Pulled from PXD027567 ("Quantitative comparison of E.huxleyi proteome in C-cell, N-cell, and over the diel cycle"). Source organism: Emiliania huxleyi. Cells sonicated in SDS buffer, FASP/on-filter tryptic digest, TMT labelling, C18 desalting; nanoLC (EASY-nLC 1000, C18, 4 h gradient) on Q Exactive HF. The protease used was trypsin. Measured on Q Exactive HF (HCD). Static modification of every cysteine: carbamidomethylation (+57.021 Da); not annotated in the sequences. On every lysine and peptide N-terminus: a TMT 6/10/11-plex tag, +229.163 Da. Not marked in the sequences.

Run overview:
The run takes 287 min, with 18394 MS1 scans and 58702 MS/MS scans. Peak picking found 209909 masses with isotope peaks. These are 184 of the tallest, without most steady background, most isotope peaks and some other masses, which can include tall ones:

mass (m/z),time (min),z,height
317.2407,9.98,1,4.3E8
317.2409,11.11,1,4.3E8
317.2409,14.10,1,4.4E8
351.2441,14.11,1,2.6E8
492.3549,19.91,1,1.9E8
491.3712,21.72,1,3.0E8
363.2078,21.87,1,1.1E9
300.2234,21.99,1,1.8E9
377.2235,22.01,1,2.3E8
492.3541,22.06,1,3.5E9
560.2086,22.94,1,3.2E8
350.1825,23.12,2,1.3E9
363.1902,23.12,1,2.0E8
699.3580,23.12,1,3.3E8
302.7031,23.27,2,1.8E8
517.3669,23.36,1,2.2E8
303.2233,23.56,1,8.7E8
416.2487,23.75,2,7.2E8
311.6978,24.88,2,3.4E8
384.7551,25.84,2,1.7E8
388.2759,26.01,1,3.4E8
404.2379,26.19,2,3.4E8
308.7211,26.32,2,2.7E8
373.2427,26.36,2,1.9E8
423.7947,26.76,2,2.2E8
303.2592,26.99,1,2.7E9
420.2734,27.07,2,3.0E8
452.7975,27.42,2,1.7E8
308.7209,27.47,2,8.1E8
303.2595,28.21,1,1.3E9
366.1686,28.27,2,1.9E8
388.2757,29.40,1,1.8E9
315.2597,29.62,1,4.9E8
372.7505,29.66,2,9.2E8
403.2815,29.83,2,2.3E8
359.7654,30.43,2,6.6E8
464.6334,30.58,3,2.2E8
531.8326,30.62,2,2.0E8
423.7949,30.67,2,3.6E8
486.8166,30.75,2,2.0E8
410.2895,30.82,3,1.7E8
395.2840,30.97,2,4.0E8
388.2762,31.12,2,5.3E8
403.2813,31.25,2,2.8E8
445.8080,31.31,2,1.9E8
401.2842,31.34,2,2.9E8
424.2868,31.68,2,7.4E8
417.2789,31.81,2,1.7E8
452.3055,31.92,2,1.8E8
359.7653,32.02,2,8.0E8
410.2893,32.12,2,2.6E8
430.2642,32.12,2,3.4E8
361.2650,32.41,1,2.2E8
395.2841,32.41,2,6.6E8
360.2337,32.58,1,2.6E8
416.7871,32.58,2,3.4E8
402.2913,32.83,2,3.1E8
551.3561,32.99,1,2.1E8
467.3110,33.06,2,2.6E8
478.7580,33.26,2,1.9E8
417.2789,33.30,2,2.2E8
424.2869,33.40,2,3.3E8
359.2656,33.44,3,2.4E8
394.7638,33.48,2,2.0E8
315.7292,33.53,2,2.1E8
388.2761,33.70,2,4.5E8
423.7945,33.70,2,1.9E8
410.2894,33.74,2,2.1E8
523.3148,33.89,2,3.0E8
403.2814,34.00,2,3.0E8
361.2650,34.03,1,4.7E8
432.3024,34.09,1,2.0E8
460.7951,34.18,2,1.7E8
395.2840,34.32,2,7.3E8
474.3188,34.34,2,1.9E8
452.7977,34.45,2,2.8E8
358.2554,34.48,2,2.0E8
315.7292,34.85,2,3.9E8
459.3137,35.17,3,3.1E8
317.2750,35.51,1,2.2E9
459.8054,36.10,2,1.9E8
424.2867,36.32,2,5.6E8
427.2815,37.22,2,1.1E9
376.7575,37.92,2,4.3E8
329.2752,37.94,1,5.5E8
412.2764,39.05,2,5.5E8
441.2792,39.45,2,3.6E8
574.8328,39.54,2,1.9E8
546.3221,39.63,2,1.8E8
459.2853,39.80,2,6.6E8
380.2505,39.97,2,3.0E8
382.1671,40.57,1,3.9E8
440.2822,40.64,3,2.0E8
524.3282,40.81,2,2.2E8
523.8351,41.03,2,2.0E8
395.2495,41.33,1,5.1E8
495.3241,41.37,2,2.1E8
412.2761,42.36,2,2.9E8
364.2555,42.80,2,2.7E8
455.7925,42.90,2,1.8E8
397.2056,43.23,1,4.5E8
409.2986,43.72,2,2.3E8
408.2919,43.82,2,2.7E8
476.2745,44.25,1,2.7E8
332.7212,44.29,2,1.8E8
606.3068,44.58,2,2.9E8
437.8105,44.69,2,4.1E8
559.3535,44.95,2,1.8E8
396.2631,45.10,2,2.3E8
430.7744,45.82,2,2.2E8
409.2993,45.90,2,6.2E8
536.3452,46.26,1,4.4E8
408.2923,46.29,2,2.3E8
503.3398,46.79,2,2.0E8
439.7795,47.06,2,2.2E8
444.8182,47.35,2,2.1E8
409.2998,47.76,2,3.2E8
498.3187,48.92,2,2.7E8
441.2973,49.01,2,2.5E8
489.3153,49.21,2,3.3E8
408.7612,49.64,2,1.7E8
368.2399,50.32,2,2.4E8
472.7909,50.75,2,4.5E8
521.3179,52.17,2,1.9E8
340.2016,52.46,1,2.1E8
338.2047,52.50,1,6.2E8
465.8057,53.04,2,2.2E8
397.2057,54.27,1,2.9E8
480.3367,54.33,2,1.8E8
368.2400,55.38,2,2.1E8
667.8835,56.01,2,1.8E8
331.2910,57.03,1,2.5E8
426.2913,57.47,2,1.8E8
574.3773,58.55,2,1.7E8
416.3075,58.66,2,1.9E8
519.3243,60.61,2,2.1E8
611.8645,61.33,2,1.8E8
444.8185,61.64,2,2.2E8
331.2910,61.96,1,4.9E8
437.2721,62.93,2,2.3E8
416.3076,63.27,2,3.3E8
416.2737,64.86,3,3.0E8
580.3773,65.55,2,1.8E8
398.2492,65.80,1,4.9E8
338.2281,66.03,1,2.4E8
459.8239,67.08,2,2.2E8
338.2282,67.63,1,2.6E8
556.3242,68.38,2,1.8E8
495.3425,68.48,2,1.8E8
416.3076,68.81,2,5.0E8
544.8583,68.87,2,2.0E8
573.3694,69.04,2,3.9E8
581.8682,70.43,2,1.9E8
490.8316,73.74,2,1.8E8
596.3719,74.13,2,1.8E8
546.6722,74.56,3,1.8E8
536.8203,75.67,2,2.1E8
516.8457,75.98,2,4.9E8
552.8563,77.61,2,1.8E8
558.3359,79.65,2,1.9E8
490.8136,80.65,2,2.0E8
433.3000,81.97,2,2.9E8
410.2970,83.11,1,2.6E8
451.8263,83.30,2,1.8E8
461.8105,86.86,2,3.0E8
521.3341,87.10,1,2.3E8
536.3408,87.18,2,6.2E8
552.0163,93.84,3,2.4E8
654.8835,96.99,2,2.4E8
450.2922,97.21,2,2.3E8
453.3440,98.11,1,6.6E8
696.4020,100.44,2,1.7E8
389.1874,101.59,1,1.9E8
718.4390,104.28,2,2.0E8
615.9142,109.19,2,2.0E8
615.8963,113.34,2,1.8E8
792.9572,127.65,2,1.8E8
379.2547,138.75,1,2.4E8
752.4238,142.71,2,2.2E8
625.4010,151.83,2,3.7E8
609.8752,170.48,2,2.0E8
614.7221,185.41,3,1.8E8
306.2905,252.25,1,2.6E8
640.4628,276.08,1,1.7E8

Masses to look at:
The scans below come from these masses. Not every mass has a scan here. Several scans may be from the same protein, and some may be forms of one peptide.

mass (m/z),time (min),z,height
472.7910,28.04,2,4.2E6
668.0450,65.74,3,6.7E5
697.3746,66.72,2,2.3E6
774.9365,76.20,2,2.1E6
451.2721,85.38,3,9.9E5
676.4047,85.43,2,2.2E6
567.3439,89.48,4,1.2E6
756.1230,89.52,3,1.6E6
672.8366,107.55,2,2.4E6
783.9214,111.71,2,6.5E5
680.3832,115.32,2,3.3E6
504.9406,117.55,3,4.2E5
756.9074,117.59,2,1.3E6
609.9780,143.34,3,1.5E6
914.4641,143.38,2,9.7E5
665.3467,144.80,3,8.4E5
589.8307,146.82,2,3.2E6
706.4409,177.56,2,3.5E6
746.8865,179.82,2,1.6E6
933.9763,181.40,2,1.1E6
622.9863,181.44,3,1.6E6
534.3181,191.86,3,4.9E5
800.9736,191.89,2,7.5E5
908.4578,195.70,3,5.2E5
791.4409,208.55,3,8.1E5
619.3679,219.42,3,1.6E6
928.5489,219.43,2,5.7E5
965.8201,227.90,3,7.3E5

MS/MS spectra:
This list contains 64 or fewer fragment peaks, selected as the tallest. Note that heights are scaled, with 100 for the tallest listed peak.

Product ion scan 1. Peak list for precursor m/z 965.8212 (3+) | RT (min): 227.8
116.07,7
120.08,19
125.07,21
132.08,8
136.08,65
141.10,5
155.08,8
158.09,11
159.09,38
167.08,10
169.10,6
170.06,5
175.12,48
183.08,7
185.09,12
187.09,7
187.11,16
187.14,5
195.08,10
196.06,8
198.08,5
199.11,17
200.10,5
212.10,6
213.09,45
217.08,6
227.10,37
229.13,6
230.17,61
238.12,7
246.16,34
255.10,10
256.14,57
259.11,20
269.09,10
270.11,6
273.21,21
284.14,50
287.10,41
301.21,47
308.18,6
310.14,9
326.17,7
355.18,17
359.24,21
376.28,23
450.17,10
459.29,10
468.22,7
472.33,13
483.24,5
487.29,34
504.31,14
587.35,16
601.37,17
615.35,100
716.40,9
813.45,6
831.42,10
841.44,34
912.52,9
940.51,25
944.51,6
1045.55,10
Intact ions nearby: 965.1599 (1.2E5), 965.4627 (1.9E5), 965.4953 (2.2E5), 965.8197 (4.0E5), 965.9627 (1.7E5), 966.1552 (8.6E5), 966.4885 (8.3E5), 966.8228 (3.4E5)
Annotation: y1 175.12; y2 246.16; y3 359.24; y4 472.33; y5 601.37; y6 716.40; y7 831.42; y8 944.51; y9 1045.55; b1 301.21; b2 487.29; b3 615.35; b5 841.44; b6 940.51; y1-NH3 158.09; y2-NH3 229.13; a1 273.21; a2 459.29; a3 587.35; a5 813.45; a6 912.52; internal PD-CO 185.09; internal PE-CO 199.11; internal AQ 200.10; internal PD 213.09; internal TD 217.08; internal PE 227.10; internal PW-CO 256.14; internal PW 284.14; internal PDP 310.14; internal PEV 326.17; internal PWA 355.18; internal PWAQ 483.24; imm(W) 159.09; whole tag 230.17
Sequences that fit:
* AWQPEVPDPWAQTDTLDDELLAR (0.99)
Source protein: glutamate synthase (ferredoxin) (EMIHUDRAFT_225692, R1DNU5)

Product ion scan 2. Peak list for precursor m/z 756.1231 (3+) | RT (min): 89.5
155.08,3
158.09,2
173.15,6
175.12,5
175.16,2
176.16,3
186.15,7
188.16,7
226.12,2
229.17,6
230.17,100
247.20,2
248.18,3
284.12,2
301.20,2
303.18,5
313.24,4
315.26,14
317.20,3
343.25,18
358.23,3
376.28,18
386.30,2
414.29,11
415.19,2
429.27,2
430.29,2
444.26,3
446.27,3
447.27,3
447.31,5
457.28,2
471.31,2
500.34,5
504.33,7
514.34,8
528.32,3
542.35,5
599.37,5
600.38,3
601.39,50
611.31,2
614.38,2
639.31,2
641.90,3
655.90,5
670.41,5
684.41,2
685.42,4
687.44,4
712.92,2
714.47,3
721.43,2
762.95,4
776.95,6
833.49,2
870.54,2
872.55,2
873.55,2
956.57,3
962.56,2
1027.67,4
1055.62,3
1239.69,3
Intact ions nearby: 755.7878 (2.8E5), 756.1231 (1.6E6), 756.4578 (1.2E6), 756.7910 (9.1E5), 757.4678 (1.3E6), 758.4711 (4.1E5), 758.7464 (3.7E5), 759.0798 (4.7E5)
Annotation: y1 376.28; y2 447.31; y3 504.33; y4 601.39; y4 2+ 301.20; y5 714.47; y8 956.57; y11 1239.69; y16 2+ 962.56; b1 343.25; b2 414.29; b3 542.35; b4 599.37; b5 670.41; b6 1027.67; b6 2+ 514.34; b9 2+ 655.90; b10 2+ 684.41; b11 2+ 712.92; b12 2+ 776.95; b13 2+ 833.49; y2-NH3 430.29; a1 315.26; a2 386.30; internal PG 155.08; internal PGA 226.12; internal PGE 284.12; internal QGAK 614.38; whole tag 230.17
Sequences that fit:
* IAQGAKPGEGGQLPGAK (0.99)
Source protein: glutamate synthase (ferredoxin) (EMIHUDRAFT_225692, R1DNU5)

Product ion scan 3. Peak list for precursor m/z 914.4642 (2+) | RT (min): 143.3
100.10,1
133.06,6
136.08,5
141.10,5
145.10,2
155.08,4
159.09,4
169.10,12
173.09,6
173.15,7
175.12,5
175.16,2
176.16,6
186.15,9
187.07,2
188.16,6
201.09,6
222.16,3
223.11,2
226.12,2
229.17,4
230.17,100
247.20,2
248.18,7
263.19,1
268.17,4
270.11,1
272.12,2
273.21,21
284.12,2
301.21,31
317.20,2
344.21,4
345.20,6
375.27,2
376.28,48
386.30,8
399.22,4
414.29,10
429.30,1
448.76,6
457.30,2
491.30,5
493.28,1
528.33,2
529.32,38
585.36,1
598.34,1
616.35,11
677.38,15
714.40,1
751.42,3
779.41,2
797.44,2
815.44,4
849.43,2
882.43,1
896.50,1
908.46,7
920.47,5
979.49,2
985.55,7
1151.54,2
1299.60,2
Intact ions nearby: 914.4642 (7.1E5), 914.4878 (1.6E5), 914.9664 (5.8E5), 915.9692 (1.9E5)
Annotation: y1 376.28; y2 491.30; y3 677.38; y5 849.43; y6 920.47; y9 1299.60; b1 301.21; b2 414.29; b3 529.32; b4 616.35; b5 779.41; b6 908.46; b7 979.49; b9 1151.54; b4-H2O 598.34; a1 273.21; a2 386.30; a5 751.42; internal EA-CO 173.09; internal EA 201.09; imm(Y) 136.08; imm(W) 159.09; whole tag 230.17
Sequences that fit:
* ALDSYEAGDWDK (0.99)
Source protein: glutamate synthase (ferredoxin) (EMIHUDRAFT_225692, R1DNU5)

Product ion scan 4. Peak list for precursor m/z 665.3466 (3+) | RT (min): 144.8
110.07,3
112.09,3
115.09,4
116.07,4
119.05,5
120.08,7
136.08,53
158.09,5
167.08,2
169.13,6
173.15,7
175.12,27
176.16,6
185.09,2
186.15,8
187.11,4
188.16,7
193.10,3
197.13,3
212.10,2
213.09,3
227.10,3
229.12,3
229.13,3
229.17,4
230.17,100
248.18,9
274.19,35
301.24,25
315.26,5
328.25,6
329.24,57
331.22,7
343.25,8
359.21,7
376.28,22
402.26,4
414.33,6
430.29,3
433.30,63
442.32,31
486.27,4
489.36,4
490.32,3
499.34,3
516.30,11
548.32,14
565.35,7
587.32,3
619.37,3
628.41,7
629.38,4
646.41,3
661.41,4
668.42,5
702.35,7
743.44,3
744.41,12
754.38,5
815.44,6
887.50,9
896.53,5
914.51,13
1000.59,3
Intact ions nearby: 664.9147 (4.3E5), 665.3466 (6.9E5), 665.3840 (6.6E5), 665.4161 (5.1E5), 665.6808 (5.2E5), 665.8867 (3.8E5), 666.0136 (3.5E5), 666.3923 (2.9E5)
Annotation: y1 175.12; y2 274.19; y4 486.27; b1 331.22; b2 402.26; b3 516.30; b4 629.38; b5 744.41; b7 914.51; y1-NH3 158.09; y7-CH4SO 754.38; imm(R-NH3) 112.09; imm(Y) 136.08; whole tag 230.17
Sequences that fit:
* TANLDLGYVGQM[Oxidation]PDVR (0.99)
Source protein: glutamate synthase (ferredoxin) (EMIHUDRAFT_225692, R1DNU5)

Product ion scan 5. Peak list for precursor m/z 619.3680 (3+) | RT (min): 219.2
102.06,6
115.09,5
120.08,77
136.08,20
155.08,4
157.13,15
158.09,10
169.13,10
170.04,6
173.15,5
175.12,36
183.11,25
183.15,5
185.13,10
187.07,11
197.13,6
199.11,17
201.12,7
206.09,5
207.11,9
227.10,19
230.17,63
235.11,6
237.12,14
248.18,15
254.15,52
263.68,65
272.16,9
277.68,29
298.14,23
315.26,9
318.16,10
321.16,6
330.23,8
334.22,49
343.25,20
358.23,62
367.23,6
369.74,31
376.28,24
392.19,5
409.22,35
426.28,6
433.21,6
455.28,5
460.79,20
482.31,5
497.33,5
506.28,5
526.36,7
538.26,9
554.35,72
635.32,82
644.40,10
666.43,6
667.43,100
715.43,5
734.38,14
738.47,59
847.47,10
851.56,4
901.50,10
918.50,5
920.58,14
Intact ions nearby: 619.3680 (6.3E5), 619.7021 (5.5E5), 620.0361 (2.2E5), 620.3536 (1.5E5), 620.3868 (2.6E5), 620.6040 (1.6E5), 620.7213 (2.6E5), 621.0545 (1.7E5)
Annotation: y1 175.12; y3 409.22; y4 538.26; y5 635.32; y5 2+ 318.16; y6 734.38; y7 847.47; y8 918.50; b1 358.23; b2 455.28; b3 554.35; b4 667.43; b5 738.47; b6 851.56; y1-NH3 158.09; y2-NH3 321.16; y3-NH3 392.19; b7-H2O 920.58; a1 330.23; a3 526.36; internal LA-CO 157.13; internal PV-CO 169.13; internal LS-H2O 183.11; internal LA 185.13; internal PV 197.13; internal PE-CO 199.11; internal LS 201.12; internal AY-CO 207.11; internal PE 227.10; internal AY 235.11; internal ALS-H2O 254.15; internal ALS 272.16; internal PEA 298.14; imm(E) 102.06; imm(Y) 136.08; whole tag 230.17
Sequences that fit:
* QPVLALSALVPEAYR (0.99)
Source protein: glutamate synthase (ferredoxin) (EMIHUDRAFT_225692, R1DNU5)

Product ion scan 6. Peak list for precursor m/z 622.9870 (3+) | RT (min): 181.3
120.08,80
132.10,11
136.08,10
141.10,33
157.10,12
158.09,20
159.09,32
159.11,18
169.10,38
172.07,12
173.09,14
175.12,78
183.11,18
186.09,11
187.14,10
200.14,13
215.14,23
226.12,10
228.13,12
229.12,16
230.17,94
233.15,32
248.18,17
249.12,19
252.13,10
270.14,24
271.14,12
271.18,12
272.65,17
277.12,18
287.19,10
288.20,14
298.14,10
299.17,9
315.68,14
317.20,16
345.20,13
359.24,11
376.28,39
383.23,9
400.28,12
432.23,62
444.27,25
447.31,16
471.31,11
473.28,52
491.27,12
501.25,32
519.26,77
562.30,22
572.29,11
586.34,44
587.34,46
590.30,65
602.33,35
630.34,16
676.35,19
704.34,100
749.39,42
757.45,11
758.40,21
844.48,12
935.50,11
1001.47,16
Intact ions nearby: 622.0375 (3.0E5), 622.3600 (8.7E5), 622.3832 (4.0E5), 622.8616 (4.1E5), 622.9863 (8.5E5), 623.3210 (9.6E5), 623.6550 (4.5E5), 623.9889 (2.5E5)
Annotation: y1 175.12; y2 288.20; y3 359.24; y4 473.28; y5 602.33; y6 749.39; y8 935.50; b1 317.20; b2 432.23; b3 519.26; b4 590.30; b5 704.34; y1-NH3 158.09; y2-NH3 271.18; b3-H2O 501.25; b4-H2O 572.29; b8-H2O 1001.47; a3 491.27; a4 562.30; a5 676.35; internal AN 186.09; internal NL-CO 200.14; internal NL 228.13; internal LD 229.12; internal FE-CO 249.12; internal FE 277.12; internal ANL 299.17; imm(F) 120.08; whole tag 230.17
Sequences that fit:
* SDSANLDSVFENAIR (0.99)
Source protein: glutamate synthase (ferredoxin) (EMIHUDRAFT_225692, R1DNU5)

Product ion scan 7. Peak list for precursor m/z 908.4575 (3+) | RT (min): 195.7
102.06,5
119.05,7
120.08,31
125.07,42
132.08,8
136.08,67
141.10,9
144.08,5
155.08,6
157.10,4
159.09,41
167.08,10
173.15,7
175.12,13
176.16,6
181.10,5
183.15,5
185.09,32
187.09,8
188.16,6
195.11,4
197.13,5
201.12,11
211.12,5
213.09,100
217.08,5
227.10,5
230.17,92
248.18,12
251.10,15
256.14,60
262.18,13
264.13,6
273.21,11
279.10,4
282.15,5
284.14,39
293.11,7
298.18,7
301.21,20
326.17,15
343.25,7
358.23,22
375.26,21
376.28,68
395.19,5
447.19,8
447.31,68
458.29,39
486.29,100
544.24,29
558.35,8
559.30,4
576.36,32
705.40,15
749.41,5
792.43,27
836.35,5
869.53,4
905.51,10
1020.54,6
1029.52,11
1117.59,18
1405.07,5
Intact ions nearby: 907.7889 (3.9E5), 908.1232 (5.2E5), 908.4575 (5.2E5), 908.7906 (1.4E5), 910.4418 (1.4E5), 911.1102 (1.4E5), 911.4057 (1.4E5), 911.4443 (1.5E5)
Annotation: y1 376.28; y2 447.31; y3 576.36; y4 705.40; y5 792.43; y6 905.51; y7 1020.54; y8 1117.59; y8 2+ 559.30; b1 301.21; b2 358.23; b3 486.29; b8 1029.52; y3-H2O 558.35; b6-H2O 749.41; a1 273.21; a3 458.29; internal PS-CO 157.10; internal PS-H2O 167.08; internal PS 185.09; internal PP 195.11; internal IS 201.12; internal PD 213.09; internal SE 217.08; internal EP 227.10; internal DY-CO 251.10; internal PW-CO 256.14; internal PPS-H2O 264.13; internal DY 279.10; internal PPS 282.15; internal PW 284.14; internal YE 293.11; internal PDI 326.17; internal PSFD 447.19; internal PPSFD 544.24; imm(E) 102.06; imm(F) 120.08; imm(Y) 136.08; imm(W) 159.09; whole tag 230.17
Sequences that fit:
* AGQPPSFDYEPWPDISEEAK via the M+2 peak (0.99)
Source protein: Calcium-dependent protein kinase (EMIHUDRAFT_421494, R1ET37)

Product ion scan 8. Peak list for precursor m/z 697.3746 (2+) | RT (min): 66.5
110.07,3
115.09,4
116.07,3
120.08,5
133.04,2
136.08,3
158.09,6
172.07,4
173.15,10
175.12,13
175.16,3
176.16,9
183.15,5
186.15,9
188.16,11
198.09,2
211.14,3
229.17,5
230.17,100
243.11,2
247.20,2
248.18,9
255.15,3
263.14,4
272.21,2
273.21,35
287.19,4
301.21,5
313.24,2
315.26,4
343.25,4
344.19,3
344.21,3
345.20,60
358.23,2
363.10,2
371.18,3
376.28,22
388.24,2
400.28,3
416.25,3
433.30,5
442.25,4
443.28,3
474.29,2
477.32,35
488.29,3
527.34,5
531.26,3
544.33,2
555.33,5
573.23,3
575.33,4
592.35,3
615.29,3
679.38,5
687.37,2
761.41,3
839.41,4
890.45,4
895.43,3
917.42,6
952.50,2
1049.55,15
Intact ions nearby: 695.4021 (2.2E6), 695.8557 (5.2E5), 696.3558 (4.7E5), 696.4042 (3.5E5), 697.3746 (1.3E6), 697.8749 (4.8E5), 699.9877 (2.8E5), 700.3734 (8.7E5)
Annotation: y1 376.28; y2 477.32; y3 592.35; y4 679.38; y5 839.41; y6 952.50; y7 1049.55; b1 345.20; b2 442.25; b3 555.33; b6 917.42; y3-NH3 575.33; a3 527.34; internal CSD 363.10; internal PLC 371.18; internal PLCSD 573.23; imm(C(cam)) 133.04; whole tag 230.17
Sequences that fit:
* DPLCSDTK (0.99)
Source protein: glutamate synthase (ferredoxin) (EMIHUDRAFT_225692, R1DNU5)

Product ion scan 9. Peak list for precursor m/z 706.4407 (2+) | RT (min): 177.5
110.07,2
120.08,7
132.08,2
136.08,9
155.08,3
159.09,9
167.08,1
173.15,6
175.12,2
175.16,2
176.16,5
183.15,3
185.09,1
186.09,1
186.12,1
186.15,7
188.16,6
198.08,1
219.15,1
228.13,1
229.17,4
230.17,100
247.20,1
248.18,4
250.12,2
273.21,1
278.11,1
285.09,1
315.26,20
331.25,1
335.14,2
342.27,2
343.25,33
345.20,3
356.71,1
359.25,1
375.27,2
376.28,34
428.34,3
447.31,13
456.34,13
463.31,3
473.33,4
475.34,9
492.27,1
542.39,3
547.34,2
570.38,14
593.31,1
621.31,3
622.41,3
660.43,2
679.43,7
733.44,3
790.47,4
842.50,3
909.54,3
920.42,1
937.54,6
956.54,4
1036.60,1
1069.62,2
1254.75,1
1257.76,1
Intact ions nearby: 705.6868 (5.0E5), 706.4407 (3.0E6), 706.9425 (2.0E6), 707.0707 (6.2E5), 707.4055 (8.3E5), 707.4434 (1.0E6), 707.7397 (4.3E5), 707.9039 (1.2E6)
Annotation: y1 376.28; y2 475.34; y3 622.41; y4 679.43; y5 842.50; y6 956.54; y7 1069.62; b1 343.25; b2 456.34; b3 570.38; b4 733.44; b5 790.47; b6 937.54; b7 1036.60; y1-NH3 359.25; a1 315.26; a2 428.34; a3 542.39; a6 909.54; internal LN 228.13; internal NY-CO 250.12; internal NY 278.11; internal NYG 335.14; imm(F) 120.08; imm(Y) 136.08; whole tag 230.17
Sequences that fit:
* LLNYGFVK (0.99)
Source protein: glutamate synthase (ferredoxin) (EMIHUDRAFT_225692, R1DNU5)

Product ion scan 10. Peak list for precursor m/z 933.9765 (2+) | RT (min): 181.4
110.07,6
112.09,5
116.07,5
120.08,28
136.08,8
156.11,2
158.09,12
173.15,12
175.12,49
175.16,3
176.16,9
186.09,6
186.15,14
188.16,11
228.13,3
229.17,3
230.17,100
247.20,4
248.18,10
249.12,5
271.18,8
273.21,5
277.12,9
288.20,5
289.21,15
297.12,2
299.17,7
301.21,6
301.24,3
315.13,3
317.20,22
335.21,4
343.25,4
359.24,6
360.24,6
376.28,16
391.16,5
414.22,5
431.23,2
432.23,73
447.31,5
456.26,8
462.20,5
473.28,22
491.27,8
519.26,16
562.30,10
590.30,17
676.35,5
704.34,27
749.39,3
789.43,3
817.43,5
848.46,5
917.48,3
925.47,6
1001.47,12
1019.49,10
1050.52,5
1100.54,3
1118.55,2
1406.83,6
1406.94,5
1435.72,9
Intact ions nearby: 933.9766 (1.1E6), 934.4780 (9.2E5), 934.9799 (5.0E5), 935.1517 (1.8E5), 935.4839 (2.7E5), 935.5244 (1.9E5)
Same neutral mass as scan 6, at another charge and at about the same time. The peaks in common include scan 6's b3, b4, b5, y1, y2, y3, y4 and y6.
Annotation: y1 175.12; y2 288.20; y3 359.24; y4 473.28; y6 749.39; y7 848.46; y9 1050.52; y13 1435.72; b1 317.20; b2 432.23; b3 519.26; b4 590.30; b5 704.34; b6 817.43; b8 1019.49; b9 1118.55; y1-NH3 158.09; y2-NH3 271.18; y4-NH3 456.26; y8-H2O 917.48; b2-H2O 414.22; b8-H2O 1001.47; b9-H2O 1100.54; a1 289.21; a3 491.27; a4 562.30; a5 676.35; a6 789.43; parent-NH3 2+ 925.47; internal AN 186.09; internal NL 228.13; internal FE-CO 249.12; internal FE 277.12; internal ENA-H2O 297.12; internal ANL 299.17; internal ENA 315.13; internal FEN 391.16; internal FENA 462.20; imm(R-NH3) 112.09; imm(F) 120.08; whole tag 230.17
Sequences that fit:
* SDSANLDSVFENAIR (0.99)
Source protein: glutamate synthase (ferredoxin) (EMIHUDRAFT_225692, R1DNU5)

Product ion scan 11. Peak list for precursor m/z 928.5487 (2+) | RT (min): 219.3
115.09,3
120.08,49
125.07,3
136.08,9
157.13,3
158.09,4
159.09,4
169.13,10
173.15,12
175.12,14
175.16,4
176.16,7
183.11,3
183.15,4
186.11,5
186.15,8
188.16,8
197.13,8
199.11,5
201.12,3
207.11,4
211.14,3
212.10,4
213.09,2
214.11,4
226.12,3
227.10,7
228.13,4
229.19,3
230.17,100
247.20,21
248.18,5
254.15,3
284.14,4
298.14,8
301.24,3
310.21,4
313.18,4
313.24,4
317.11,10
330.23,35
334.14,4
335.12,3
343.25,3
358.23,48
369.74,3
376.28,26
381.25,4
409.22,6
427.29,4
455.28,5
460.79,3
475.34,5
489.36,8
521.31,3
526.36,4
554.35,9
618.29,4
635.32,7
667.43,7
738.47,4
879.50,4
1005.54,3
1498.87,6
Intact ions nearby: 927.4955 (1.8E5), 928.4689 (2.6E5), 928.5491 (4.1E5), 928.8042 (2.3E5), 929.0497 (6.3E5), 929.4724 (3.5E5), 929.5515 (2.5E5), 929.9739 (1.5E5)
The same neutral mass as scan 5, at another charge and at about the same time. Shared peaks include that scan's b1, b2, b3, b4, b5, y1, y3 and y5.
Annotation: y1 175.12; y3 409.22; y5 635.32; y9 1005.54; y14 1498.87; b1 358.23; b2 455.28; b3 554.35; b4 667.43; b5 738.47; y1-NH3 158.09; y5-NH3 618.29; a1 330.23; a2 427.29; a3 526.36; internal PEA 298.14; internal PVL 310.21; internal PVLA 381.25; imm(Y) 136.08; whole tag 230.17
Sequences that fit:
* QPVLALSALVPEAYR (0.99)
Source protein: glutamate synthase (ferredoxin) (EMIHUDRAFT_225692, R1DNU5)

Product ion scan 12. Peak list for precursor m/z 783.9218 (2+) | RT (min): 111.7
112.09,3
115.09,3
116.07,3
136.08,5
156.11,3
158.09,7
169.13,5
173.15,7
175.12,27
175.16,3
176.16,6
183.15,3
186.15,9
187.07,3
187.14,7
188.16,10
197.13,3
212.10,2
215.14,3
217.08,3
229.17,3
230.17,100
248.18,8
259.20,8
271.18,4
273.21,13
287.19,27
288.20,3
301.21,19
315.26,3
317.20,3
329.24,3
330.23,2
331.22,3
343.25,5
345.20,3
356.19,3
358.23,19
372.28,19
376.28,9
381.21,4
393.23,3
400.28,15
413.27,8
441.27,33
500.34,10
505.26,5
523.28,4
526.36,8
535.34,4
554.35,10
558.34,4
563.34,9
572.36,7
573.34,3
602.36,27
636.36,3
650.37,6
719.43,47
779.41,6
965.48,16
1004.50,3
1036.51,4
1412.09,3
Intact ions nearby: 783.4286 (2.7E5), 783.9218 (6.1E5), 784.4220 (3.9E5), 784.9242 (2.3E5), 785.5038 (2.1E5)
Annotation: y1 175.12; y2 288.20; y6 602.36; y10 1004.50; b1 287.19; b2 400.28; b3 563.34; b4 650.37; b5 779.41; b7 965.48; b8 1036.51; y1-NH3 158.09; y2-NH3 271.18; a1 259.20; a2 372.28; a3 535.34; imm(R-NH3) 112.09; imm(Y) 136.08; whole tag 230.17
Sequences that fit:
* GIYSEADAAATIR (0.99)
Source protein: Calcium-dependent protein kinase (EMIHUDRAFT_421494, R1ET37)

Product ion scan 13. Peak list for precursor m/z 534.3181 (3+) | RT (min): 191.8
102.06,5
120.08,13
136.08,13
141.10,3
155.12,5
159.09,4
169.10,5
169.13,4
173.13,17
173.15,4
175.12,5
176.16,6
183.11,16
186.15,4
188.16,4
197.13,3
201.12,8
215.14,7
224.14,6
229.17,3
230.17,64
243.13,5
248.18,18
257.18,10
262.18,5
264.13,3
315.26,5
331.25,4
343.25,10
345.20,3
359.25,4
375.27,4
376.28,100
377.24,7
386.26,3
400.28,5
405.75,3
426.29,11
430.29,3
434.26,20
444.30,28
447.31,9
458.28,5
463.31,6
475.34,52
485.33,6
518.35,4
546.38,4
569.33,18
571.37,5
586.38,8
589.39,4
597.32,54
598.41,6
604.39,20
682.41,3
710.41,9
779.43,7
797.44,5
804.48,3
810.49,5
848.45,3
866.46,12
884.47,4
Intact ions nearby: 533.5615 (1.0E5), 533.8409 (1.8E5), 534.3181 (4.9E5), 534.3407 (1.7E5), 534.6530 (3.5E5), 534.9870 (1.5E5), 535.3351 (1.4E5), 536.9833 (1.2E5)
Annotation: y1 376.28; y2 475.34; y3 604.39; b1 377.24; b2 434.26; b3 597.32; b4 710.41; b5 797.44; b6 884.47; y1-NH3 359.25; y3-H2O 586.38; b5-H2O 779.43; b6-H2O 866.46; a3 569.33; a4 682.41; internal LS-CO 173.13; internal LS-H2O 183.11; internal LS 201.12; internal LE-CO 215.14; internal LE 243.13; imm(E) 102.06; imm(F) 120.08; imm(Y) 136.08; whole tag 230.17
Sequences that fit:
* FGYLSSLEVK (0.99)
Source protein: Uncharacterized protein (EMIHUDRAFT_209479, R1C862)

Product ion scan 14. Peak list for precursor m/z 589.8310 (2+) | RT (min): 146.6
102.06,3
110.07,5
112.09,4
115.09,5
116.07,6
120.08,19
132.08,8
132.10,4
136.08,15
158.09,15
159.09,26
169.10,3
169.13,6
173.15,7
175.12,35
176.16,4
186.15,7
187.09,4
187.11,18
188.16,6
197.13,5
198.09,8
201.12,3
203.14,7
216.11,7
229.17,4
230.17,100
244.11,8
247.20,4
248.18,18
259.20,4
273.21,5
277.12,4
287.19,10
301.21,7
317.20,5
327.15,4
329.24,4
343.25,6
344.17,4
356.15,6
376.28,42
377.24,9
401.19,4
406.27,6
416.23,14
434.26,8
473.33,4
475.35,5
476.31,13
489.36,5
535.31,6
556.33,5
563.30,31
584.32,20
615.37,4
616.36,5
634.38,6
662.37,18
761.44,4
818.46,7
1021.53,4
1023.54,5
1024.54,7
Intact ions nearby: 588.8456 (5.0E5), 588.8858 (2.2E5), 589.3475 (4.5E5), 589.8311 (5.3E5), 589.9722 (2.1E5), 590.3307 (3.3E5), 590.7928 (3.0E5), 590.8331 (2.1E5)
Annotation: y1 175.12; y5 616.36; b1 287.19; b2 434.26; b3 563.30; b4 662.37; b5 761.44; b6 818.46; y1-NH3 158.09; y2-NH3 344.17; y3-NH3 401.19; a1 259.20; a2 406.27; a3 535.31; a4 634.38; imm(E) 102.06; imm(R-NH3) 112.09; imm(F) 120.08; imm(W) 159.09; whole tag 230.17
Sequences that fit:
* GFEVVGWR (0.99)
Source protein: glutamate synthase (ferredoxin) (EMIHUDRAFT_225692, R1DNU5)

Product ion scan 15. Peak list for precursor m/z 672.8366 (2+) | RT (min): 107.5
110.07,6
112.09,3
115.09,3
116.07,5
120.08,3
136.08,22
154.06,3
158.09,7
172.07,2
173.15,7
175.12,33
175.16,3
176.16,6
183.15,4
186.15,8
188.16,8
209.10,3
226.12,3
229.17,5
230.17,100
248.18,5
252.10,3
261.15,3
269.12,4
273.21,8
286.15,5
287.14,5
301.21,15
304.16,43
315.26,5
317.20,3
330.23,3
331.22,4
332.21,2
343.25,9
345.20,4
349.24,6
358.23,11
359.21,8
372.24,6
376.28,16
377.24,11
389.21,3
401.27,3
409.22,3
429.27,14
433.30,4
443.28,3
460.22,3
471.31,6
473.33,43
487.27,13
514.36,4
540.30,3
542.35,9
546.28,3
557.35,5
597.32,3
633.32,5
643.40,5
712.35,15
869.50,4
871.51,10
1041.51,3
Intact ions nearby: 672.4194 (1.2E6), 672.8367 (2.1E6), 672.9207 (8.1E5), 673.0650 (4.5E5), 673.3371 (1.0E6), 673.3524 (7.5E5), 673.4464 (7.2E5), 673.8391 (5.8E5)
Annotation: y1 175.12; y2 304.16; y5 633.32; b1 377.24; b2 540.30; b3 597.32; b4 712.35; b7 1041.51; y1-NH3 158.09; y2-H2O 286.15; y2-NH3 287.14; a1 349.24; imm(R-NH3) 112.09; imm(F) 120.08; imm(Y) 136.08; whole tag 230.17
Sequences that fit:
* FYGDLTDER (0.80)
* none of these (0.20)
Source protein: glutamate synthase (ferredoxin) (EMIHUDRAFT_225692, R1DNU5), if the peptide is right

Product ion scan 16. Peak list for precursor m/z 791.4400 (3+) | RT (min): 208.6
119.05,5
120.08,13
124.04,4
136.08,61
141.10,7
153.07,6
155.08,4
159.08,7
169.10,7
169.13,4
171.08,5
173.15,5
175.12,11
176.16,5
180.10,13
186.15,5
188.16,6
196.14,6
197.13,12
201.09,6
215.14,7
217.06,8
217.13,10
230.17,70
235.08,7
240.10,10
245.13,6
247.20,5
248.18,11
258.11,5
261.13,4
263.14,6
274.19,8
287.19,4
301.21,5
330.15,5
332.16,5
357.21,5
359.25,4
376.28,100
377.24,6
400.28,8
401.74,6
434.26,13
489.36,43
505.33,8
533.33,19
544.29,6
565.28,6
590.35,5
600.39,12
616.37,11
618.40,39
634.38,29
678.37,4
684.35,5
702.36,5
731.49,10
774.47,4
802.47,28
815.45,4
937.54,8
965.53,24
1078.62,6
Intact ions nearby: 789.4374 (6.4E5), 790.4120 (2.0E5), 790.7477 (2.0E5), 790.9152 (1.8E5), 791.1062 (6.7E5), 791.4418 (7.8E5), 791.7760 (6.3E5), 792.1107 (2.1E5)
Annotation: y1 376.28; y2 489.36; y3 618.40; y4 731.49; b1 377.24; b2 434.26; b3 533.33; b4 634.38; b6 802.47; b7 965.53; b8 1078.62; y1-NH3 359.25; y3-H2O 600.39; b4-H2O 616.37; a3 505.33; a6 774.47; a7 937.54; internal PA-CO 141.10; internal SA 159.08; internal PA 169.10; internal AE 201.09; internal M[Oxidation]S-H2O 217.06; internal M[Oxidation]S 235.08; internal EQ-H2O 240.10; internal EQ 258.11; internal LM[Oxidation] 261.13; internal PAY 332.16; imm(F) 120.08; imm(Y) 136.08; whole tag 230.17
Sequences that fit:
* FGVTPAYLM[Oxidation]SAEQIEIK via the M+1 peak (0.99)
Source protein: glutamate synthase (ferredoxin) (EMIHUDRAFT_225692, R1DNU5)

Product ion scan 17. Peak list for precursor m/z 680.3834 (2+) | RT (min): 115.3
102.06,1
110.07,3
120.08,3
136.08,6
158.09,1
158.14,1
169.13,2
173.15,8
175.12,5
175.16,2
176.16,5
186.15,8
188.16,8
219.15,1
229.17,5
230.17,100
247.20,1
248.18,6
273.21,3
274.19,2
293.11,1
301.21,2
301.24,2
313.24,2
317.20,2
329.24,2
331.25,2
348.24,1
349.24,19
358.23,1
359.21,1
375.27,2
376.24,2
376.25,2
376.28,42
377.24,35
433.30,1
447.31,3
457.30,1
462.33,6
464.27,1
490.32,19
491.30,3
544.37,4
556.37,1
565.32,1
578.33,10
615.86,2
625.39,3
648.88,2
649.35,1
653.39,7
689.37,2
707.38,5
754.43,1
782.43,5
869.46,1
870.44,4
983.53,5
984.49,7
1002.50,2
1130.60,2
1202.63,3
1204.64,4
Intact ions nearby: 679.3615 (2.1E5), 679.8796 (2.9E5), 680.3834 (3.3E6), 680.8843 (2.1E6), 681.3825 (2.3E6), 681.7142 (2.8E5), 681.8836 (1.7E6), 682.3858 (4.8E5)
Annotation: y1 376.28; y2 491.30; y3 578.33; y4 707.38; y5 870.44; y6 983.53; b1 377.24; b2 490.32; b3 653.39; b4 782.43; b5 869.46; b6 984.49; y4-H2O 689.37; a1 349.24; a2 462.33; a3 625.39; a4 754.43; internal YE 293.11; imm(E) 102.06; imm(F) 120.08; imm(Y) 136.08; whole tag 230.17
Sequences that fit:
* FLYESDK (0.99)
Source protein: glutamate synthase (ferredoxin) (EMIHUDRAFT_225692, R1DNU5)

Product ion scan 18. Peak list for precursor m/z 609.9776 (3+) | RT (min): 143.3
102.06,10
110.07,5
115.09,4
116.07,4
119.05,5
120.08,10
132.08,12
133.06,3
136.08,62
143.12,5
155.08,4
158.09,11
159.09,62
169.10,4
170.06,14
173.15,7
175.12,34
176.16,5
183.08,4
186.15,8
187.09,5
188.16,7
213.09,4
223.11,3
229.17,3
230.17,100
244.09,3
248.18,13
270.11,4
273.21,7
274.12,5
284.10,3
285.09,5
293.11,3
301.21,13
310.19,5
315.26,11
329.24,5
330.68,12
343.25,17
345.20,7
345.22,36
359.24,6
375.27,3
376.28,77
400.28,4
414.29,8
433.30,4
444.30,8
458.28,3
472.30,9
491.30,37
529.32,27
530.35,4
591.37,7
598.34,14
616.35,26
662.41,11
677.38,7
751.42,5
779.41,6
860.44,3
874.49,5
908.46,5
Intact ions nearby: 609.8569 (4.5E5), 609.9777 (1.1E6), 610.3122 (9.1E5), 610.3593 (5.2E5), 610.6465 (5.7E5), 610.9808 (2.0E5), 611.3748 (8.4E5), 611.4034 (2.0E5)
Same neutral mass as scan 3, in a different charge state and at about the same time. Recurring here: that scan's b2, b3, b4, b5, b6, y1, y2 and y3.
Annotation: y1 376.28; y2 491.30; y3 677.38; b1 301.21; b2 414.29; b3 529.32; b4 616.35; b5 779.41; b6 908.46; y3-NH3 2+ 330.68; b4-H2O 598.34; a1 273.21; a5 751.42; internal AGD 244.09; internal YE 293.11; imm(E) 102.06; imm(Y) 136.08; imm(W) 159.09; whole tag 230.17
Sequences that fit:
* ALDSYEAGDWDK (0.99)
Source protein: glutamate synthase (ferredoxin) (EMIHUDRAFT_225692, R1DNU5)

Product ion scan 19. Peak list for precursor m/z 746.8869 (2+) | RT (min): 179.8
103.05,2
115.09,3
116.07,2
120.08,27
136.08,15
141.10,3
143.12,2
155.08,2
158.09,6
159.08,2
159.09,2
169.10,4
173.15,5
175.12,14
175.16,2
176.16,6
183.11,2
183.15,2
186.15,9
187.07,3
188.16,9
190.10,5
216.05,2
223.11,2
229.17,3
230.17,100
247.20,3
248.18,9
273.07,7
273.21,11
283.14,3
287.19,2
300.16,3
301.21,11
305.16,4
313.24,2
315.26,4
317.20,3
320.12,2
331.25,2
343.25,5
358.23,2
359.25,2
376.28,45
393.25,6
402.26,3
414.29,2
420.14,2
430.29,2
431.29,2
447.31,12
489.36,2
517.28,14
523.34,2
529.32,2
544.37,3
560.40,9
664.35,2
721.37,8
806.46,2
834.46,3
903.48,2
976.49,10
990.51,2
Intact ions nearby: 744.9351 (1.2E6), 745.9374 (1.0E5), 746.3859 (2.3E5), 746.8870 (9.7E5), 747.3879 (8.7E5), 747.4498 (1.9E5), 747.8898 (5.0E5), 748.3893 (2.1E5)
Annotation: y1 175.12; y8 976.49; b1 301.21; b2 402.26; b3 517.28; b4 664.35; b5 721.37; b6 834.46; y1-NH3 158.09; y2-NH3 305.16; b7-H2O 903.48; b8-H2O 990.51; a1 273.21; a6 806.46; internal DFG 320.12; imm(F) 120.08; imm(Y) 136.08; whole tag 230.17
Sequences that fit:
* ATDFGLSSYFR (0.99)
Source protein: Calcium-dependent protein kinase (EMIHUDRAFT_421494, R1ET37)

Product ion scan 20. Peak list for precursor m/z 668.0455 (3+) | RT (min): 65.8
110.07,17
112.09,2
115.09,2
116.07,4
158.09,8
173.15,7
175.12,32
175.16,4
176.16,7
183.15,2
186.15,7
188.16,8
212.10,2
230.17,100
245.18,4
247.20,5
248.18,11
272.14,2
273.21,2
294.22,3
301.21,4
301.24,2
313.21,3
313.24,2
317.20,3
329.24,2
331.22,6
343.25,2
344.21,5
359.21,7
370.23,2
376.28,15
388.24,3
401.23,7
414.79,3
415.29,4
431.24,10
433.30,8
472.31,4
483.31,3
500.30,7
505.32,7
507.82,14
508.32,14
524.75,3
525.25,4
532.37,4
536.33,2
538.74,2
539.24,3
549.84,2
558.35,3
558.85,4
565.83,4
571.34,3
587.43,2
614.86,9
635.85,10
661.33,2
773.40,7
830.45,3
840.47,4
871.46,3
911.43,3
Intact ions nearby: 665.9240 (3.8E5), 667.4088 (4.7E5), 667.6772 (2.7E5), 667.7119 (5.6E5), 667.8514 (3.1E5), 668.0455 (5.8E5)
Annotation: y1 175.12; y7 661.33; y9 871.46; y10 2+ 614.86; b1 344.21; b2 401.23; b3 500.30; b4 571.34; b6 773.40; b7 2+ 565.83; y1-NH3 158.09; y2-H2O 272.14; a3 472.31; imm(R-NH3) 112.09; whole tag 230.17
Sequences that fit:
* NGVASDKPLGSAVGDR via the M+1 peak (0.99)
Source protein: Calcium-dependent protein kinase (EMIHUDRAFT_421494, R1ET37)

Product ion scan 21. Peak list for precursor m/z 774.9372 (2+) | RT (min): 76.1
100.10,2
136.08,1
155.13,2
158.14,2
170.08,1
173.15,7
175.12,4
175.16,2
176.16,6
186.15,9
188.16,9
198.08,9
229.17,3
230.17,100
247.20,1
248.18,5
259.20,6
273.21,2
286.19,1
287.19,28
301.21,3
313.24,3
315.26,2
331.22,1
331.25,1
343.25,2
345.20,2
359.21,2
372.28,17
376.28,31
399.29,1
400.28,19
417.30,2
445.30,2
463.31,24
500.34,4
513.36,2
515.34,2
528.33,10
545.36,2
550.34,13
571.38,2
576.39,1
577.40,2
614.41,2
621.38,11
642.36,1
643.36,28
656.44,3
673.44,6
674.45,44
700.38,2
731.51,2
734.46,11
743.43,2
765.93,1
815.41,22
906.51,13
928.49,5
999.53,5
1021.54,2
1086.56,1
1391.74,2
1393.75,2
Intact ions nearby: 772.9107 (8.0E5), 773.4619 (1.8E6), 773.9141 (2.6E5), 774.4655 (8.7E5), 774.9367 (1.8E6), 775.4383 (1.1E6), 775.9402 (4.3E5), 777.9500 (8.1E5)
Annotation: y1 376.28; y2 463.31; y3 550.34; y4 621.38; y5 734.46; y7 906.51; y8 1021.54; b1 287.19; b2 400.28; b3 528.33; b4 643.36; b5 700.38; b6 815.41; b7 928.49; b8 999.53; b9 1086.56; y2-H2O 445.30; a1 259.20; a2 372.28; a3 500.34; parent-H2O 2+ 765.93; whole tag 230.17
Sequences that fit:
* GLQDGDIASSK (0.99)
Source protein: glutamate synthase (ferredoxin) (EMIHUDRAFT_225692, R1DNU5)

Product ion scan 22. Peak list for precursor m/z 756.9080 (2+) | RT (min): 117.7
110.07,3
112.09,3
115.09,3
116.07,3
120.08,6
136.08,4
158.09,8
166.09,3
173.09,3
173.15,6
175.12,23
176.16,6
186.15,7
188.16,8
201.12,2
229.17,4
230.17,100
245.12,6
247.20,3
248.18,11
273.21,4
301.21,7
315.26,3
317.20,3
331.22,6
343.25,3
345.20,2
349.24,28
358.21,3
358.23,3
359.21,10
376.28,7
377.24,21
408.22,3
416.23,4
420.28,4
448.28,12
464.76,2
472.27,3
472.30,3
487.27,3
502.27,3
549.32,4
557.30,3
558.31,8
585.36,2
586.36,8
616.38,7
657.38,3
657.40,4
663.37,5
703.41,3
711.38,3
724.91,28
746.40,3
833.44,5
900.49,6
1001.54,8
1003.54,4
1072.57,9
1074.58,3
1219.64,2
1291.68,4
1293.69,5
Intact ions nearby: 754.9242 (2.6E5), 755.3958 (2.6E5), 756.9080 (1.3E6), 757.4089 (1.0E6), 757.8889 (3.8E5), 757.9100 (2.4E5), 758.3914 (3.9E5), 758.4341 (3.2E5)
Annotation: y1 175.12; y6 616.38; y7 703.41; b1 377.24; b2 448.28; b3 549.32; b5 663.37; y1-NH3 158.09; y2-NH3 245.12; y3-NH3 358.21; y10-CH4SO 900.49; y11-CH4SO 1001.54; y12-CH4SO 1072.57; b6-CH4SO 746.40; b7-CH4SO 833.44; b9-CH4SO 1003.54; b10-CH4SO 1074.58; a1 349.24; a2 420.28; parent-CH4SO 2+ 724.91; imm(R-NH3) 112.09; imm(F) 120.08; whole tag 230.17
Sequences that fit:
* FATGGM[Oxidation]SLGALSR (0.99)
Source protein: glutamate synthase (ferredoxin) (EMIHUDRAFT_225692, R1DNU5)

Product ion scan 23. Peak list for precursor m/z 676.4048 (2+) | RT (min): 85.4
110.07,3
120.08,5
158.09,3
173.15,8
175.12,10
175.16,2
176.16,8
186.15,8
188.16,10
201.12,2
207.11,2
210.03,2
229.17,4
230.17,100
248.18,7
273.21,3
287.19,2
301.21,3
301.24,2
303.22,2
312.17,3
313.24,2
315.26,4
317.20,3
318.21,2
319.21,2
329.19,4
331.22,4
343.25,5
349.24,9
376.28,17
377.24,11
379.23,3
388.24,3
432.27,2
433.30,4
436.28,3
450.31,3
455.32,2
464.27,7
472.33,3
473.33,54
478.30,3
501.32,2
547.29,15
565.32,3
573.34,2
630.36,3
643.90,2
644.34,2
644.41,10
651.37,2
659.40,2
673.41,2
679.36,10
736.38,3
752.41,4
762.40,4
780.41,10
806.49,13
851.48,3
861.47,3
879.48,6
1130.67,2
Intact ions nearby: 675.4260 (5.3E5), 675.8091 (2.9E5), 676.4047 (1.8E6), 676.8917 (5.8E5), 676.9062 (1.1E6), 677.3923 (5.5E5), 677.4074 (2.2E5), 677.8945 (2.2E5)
Annotation: y1 376.28; y2 473.33; b1 377.24; b2 464.27; b3 565.32; b4 679.36; b5 780.41; b6 879.48; y2-H2O 455.32; b5-H2O 762.40; b6-H2O 861.47; a1 349.24; a2 436.28; a4 651.37; a5 752.41; a6 851.48; imm(F) 120.08; whole tag 230.17
Sequences that fit:
* FSTNTVPK (0.99)
Source protein: glutamate synthase (ferredoxin) (EMIHUDRAFT_225692, R1DNU5)

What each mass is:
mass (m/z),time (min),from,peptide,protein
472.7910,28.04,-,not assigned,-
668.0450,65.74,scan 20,NGVASDKPLGSAVGDR via the M+1 peak,Calcium-dependent protein kinase (R1ET37)
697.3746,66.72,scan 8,DPLCSDTK,glutamate synthase (ferredoxin) (R1DNU5)
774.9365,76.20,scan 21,GLQDGDIASSK,glutamate synthase (ferredoxin) (R1DNU5)
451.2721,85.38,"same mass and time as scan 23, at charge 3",FSTNTVPK,glutamate synthase (ferredoxin) (R1DNU5)
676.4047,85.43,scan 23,FSTNTVPK,glutamate synthase (ferredoxin) (R1DNU5)
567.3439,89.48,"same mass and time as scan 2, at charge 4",IAQGAKPGEGGQLPGAK,glutamate synthase (ferredoxin) (R1DNU5)
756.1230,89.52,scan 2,IAQGAKPGEGGQLPGAK,glutamate synthase (ferredoxin) (R1DNU5)
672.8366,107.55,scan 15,FYGDLTDER (uncertain),"glutamate synthase (ferredoxin) (R1DNU5), if the peptide is right"
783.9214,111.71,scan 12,GIYSEADAAATIR,Calcium-dependent protein kinase (R1ET37)
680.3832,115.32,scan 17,FLYESDK,glutamate synthase (ferredoxin) (R1DNU5)
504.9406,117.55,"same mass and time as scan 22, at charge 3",FATGGM[Oxidation]SLGALSR,glutamate synthase (ferredoxin) (R1DNU5)
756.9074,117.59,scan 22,FATGGM[Oxidation]SLGALSR,glutamate synthase (ferredoxin) (R1DNU5)
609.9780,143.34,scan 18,ALDSYEAGDWDK,glutamate synthase (ferredoxin) (R1DNU5)
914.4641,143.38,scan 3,ALDSYEAGDWDK,glutamate synthase (ferredoxin) (R1DNU5)
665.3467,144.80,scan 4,TANLDLGYVGQM[Oxidation]PDVR,glutamate synthase (ferredoxin) (R1DNU5)
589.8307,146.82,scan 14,GFEVVGWR,glutamate synthase (ferredoxin) (R1DNU5)
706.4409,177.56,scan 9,LLNYGFVK,glutamate synthase (ferredoxin) (R1DNU5)
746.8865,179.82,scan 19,ATDFGLSSYFR,Calcium-dependent protein kinase (R1ET37)
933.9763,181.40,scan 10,SDSANLDSVFENAIR,glutamate synthase (ferredoxin) (R1DNU5)
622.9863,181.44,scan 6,SDSANLDSVFENAIR,glutamate synthase (ferredoxin) (R1DNU5)
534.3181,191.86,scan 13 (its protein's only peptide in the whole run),FGYLSSLEVK,Uncharacterized protein (R1C862) (rests on one peptide)
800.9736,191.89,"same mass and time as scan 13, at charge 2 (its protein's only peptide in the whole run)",FGYLSSLEVK,Uncharacterized protein (R1C862) (rests on one peptide)
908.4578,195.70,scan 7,AGQPPSFDYEPWPDISEEAK via the M+2 peak,Calcium-dependent protein kinase (R1ET37)
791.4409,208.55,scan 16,FGVTPAYLM[Oxidation]SAEQIEIK via the M+1 peak,glutamate synthase (ferredoxin) (R1DNU5)
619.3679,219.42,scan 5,QPVLALSALVPEAYR,glutamate synthase (ferredoxin) (R1DNU5)
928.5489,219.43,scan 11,QPVLALSALVPEAYR,glutamate synthase (ferredoxin) (R1DNU5)
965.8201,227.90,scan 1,AWQPEVPDPWAQTDTLDDELLAR,glutamate synthase (ferredoxin) (R1DNU5)

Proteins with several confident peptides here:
- Scans 1, 2, 3, 4, 5, 6, 8, 9, 10, 11, 14, 16, 17, 18, 21, 22 and 23: 14 peptides of glutamate synthase (ferredoxin) (EMIHUDRAFT_225692, R1DNU5). These scans cover residues 107-114, 177-184, 221-243, 248-262, 481-487, 577-584, 605-616, 633-645, 694-704, 713-746, 948-963 and 967-989 of its 1222 residues. Scan 15 may belong here too.
- Scans 7, 12, 19 and 20: 4 peptides of Calcium-dependent protein kinase (EMIHUDRAFT_421494, R1ET37). These scans cover residues 130-142, 181-191, 245-264 and 293-308 of its 500 residues.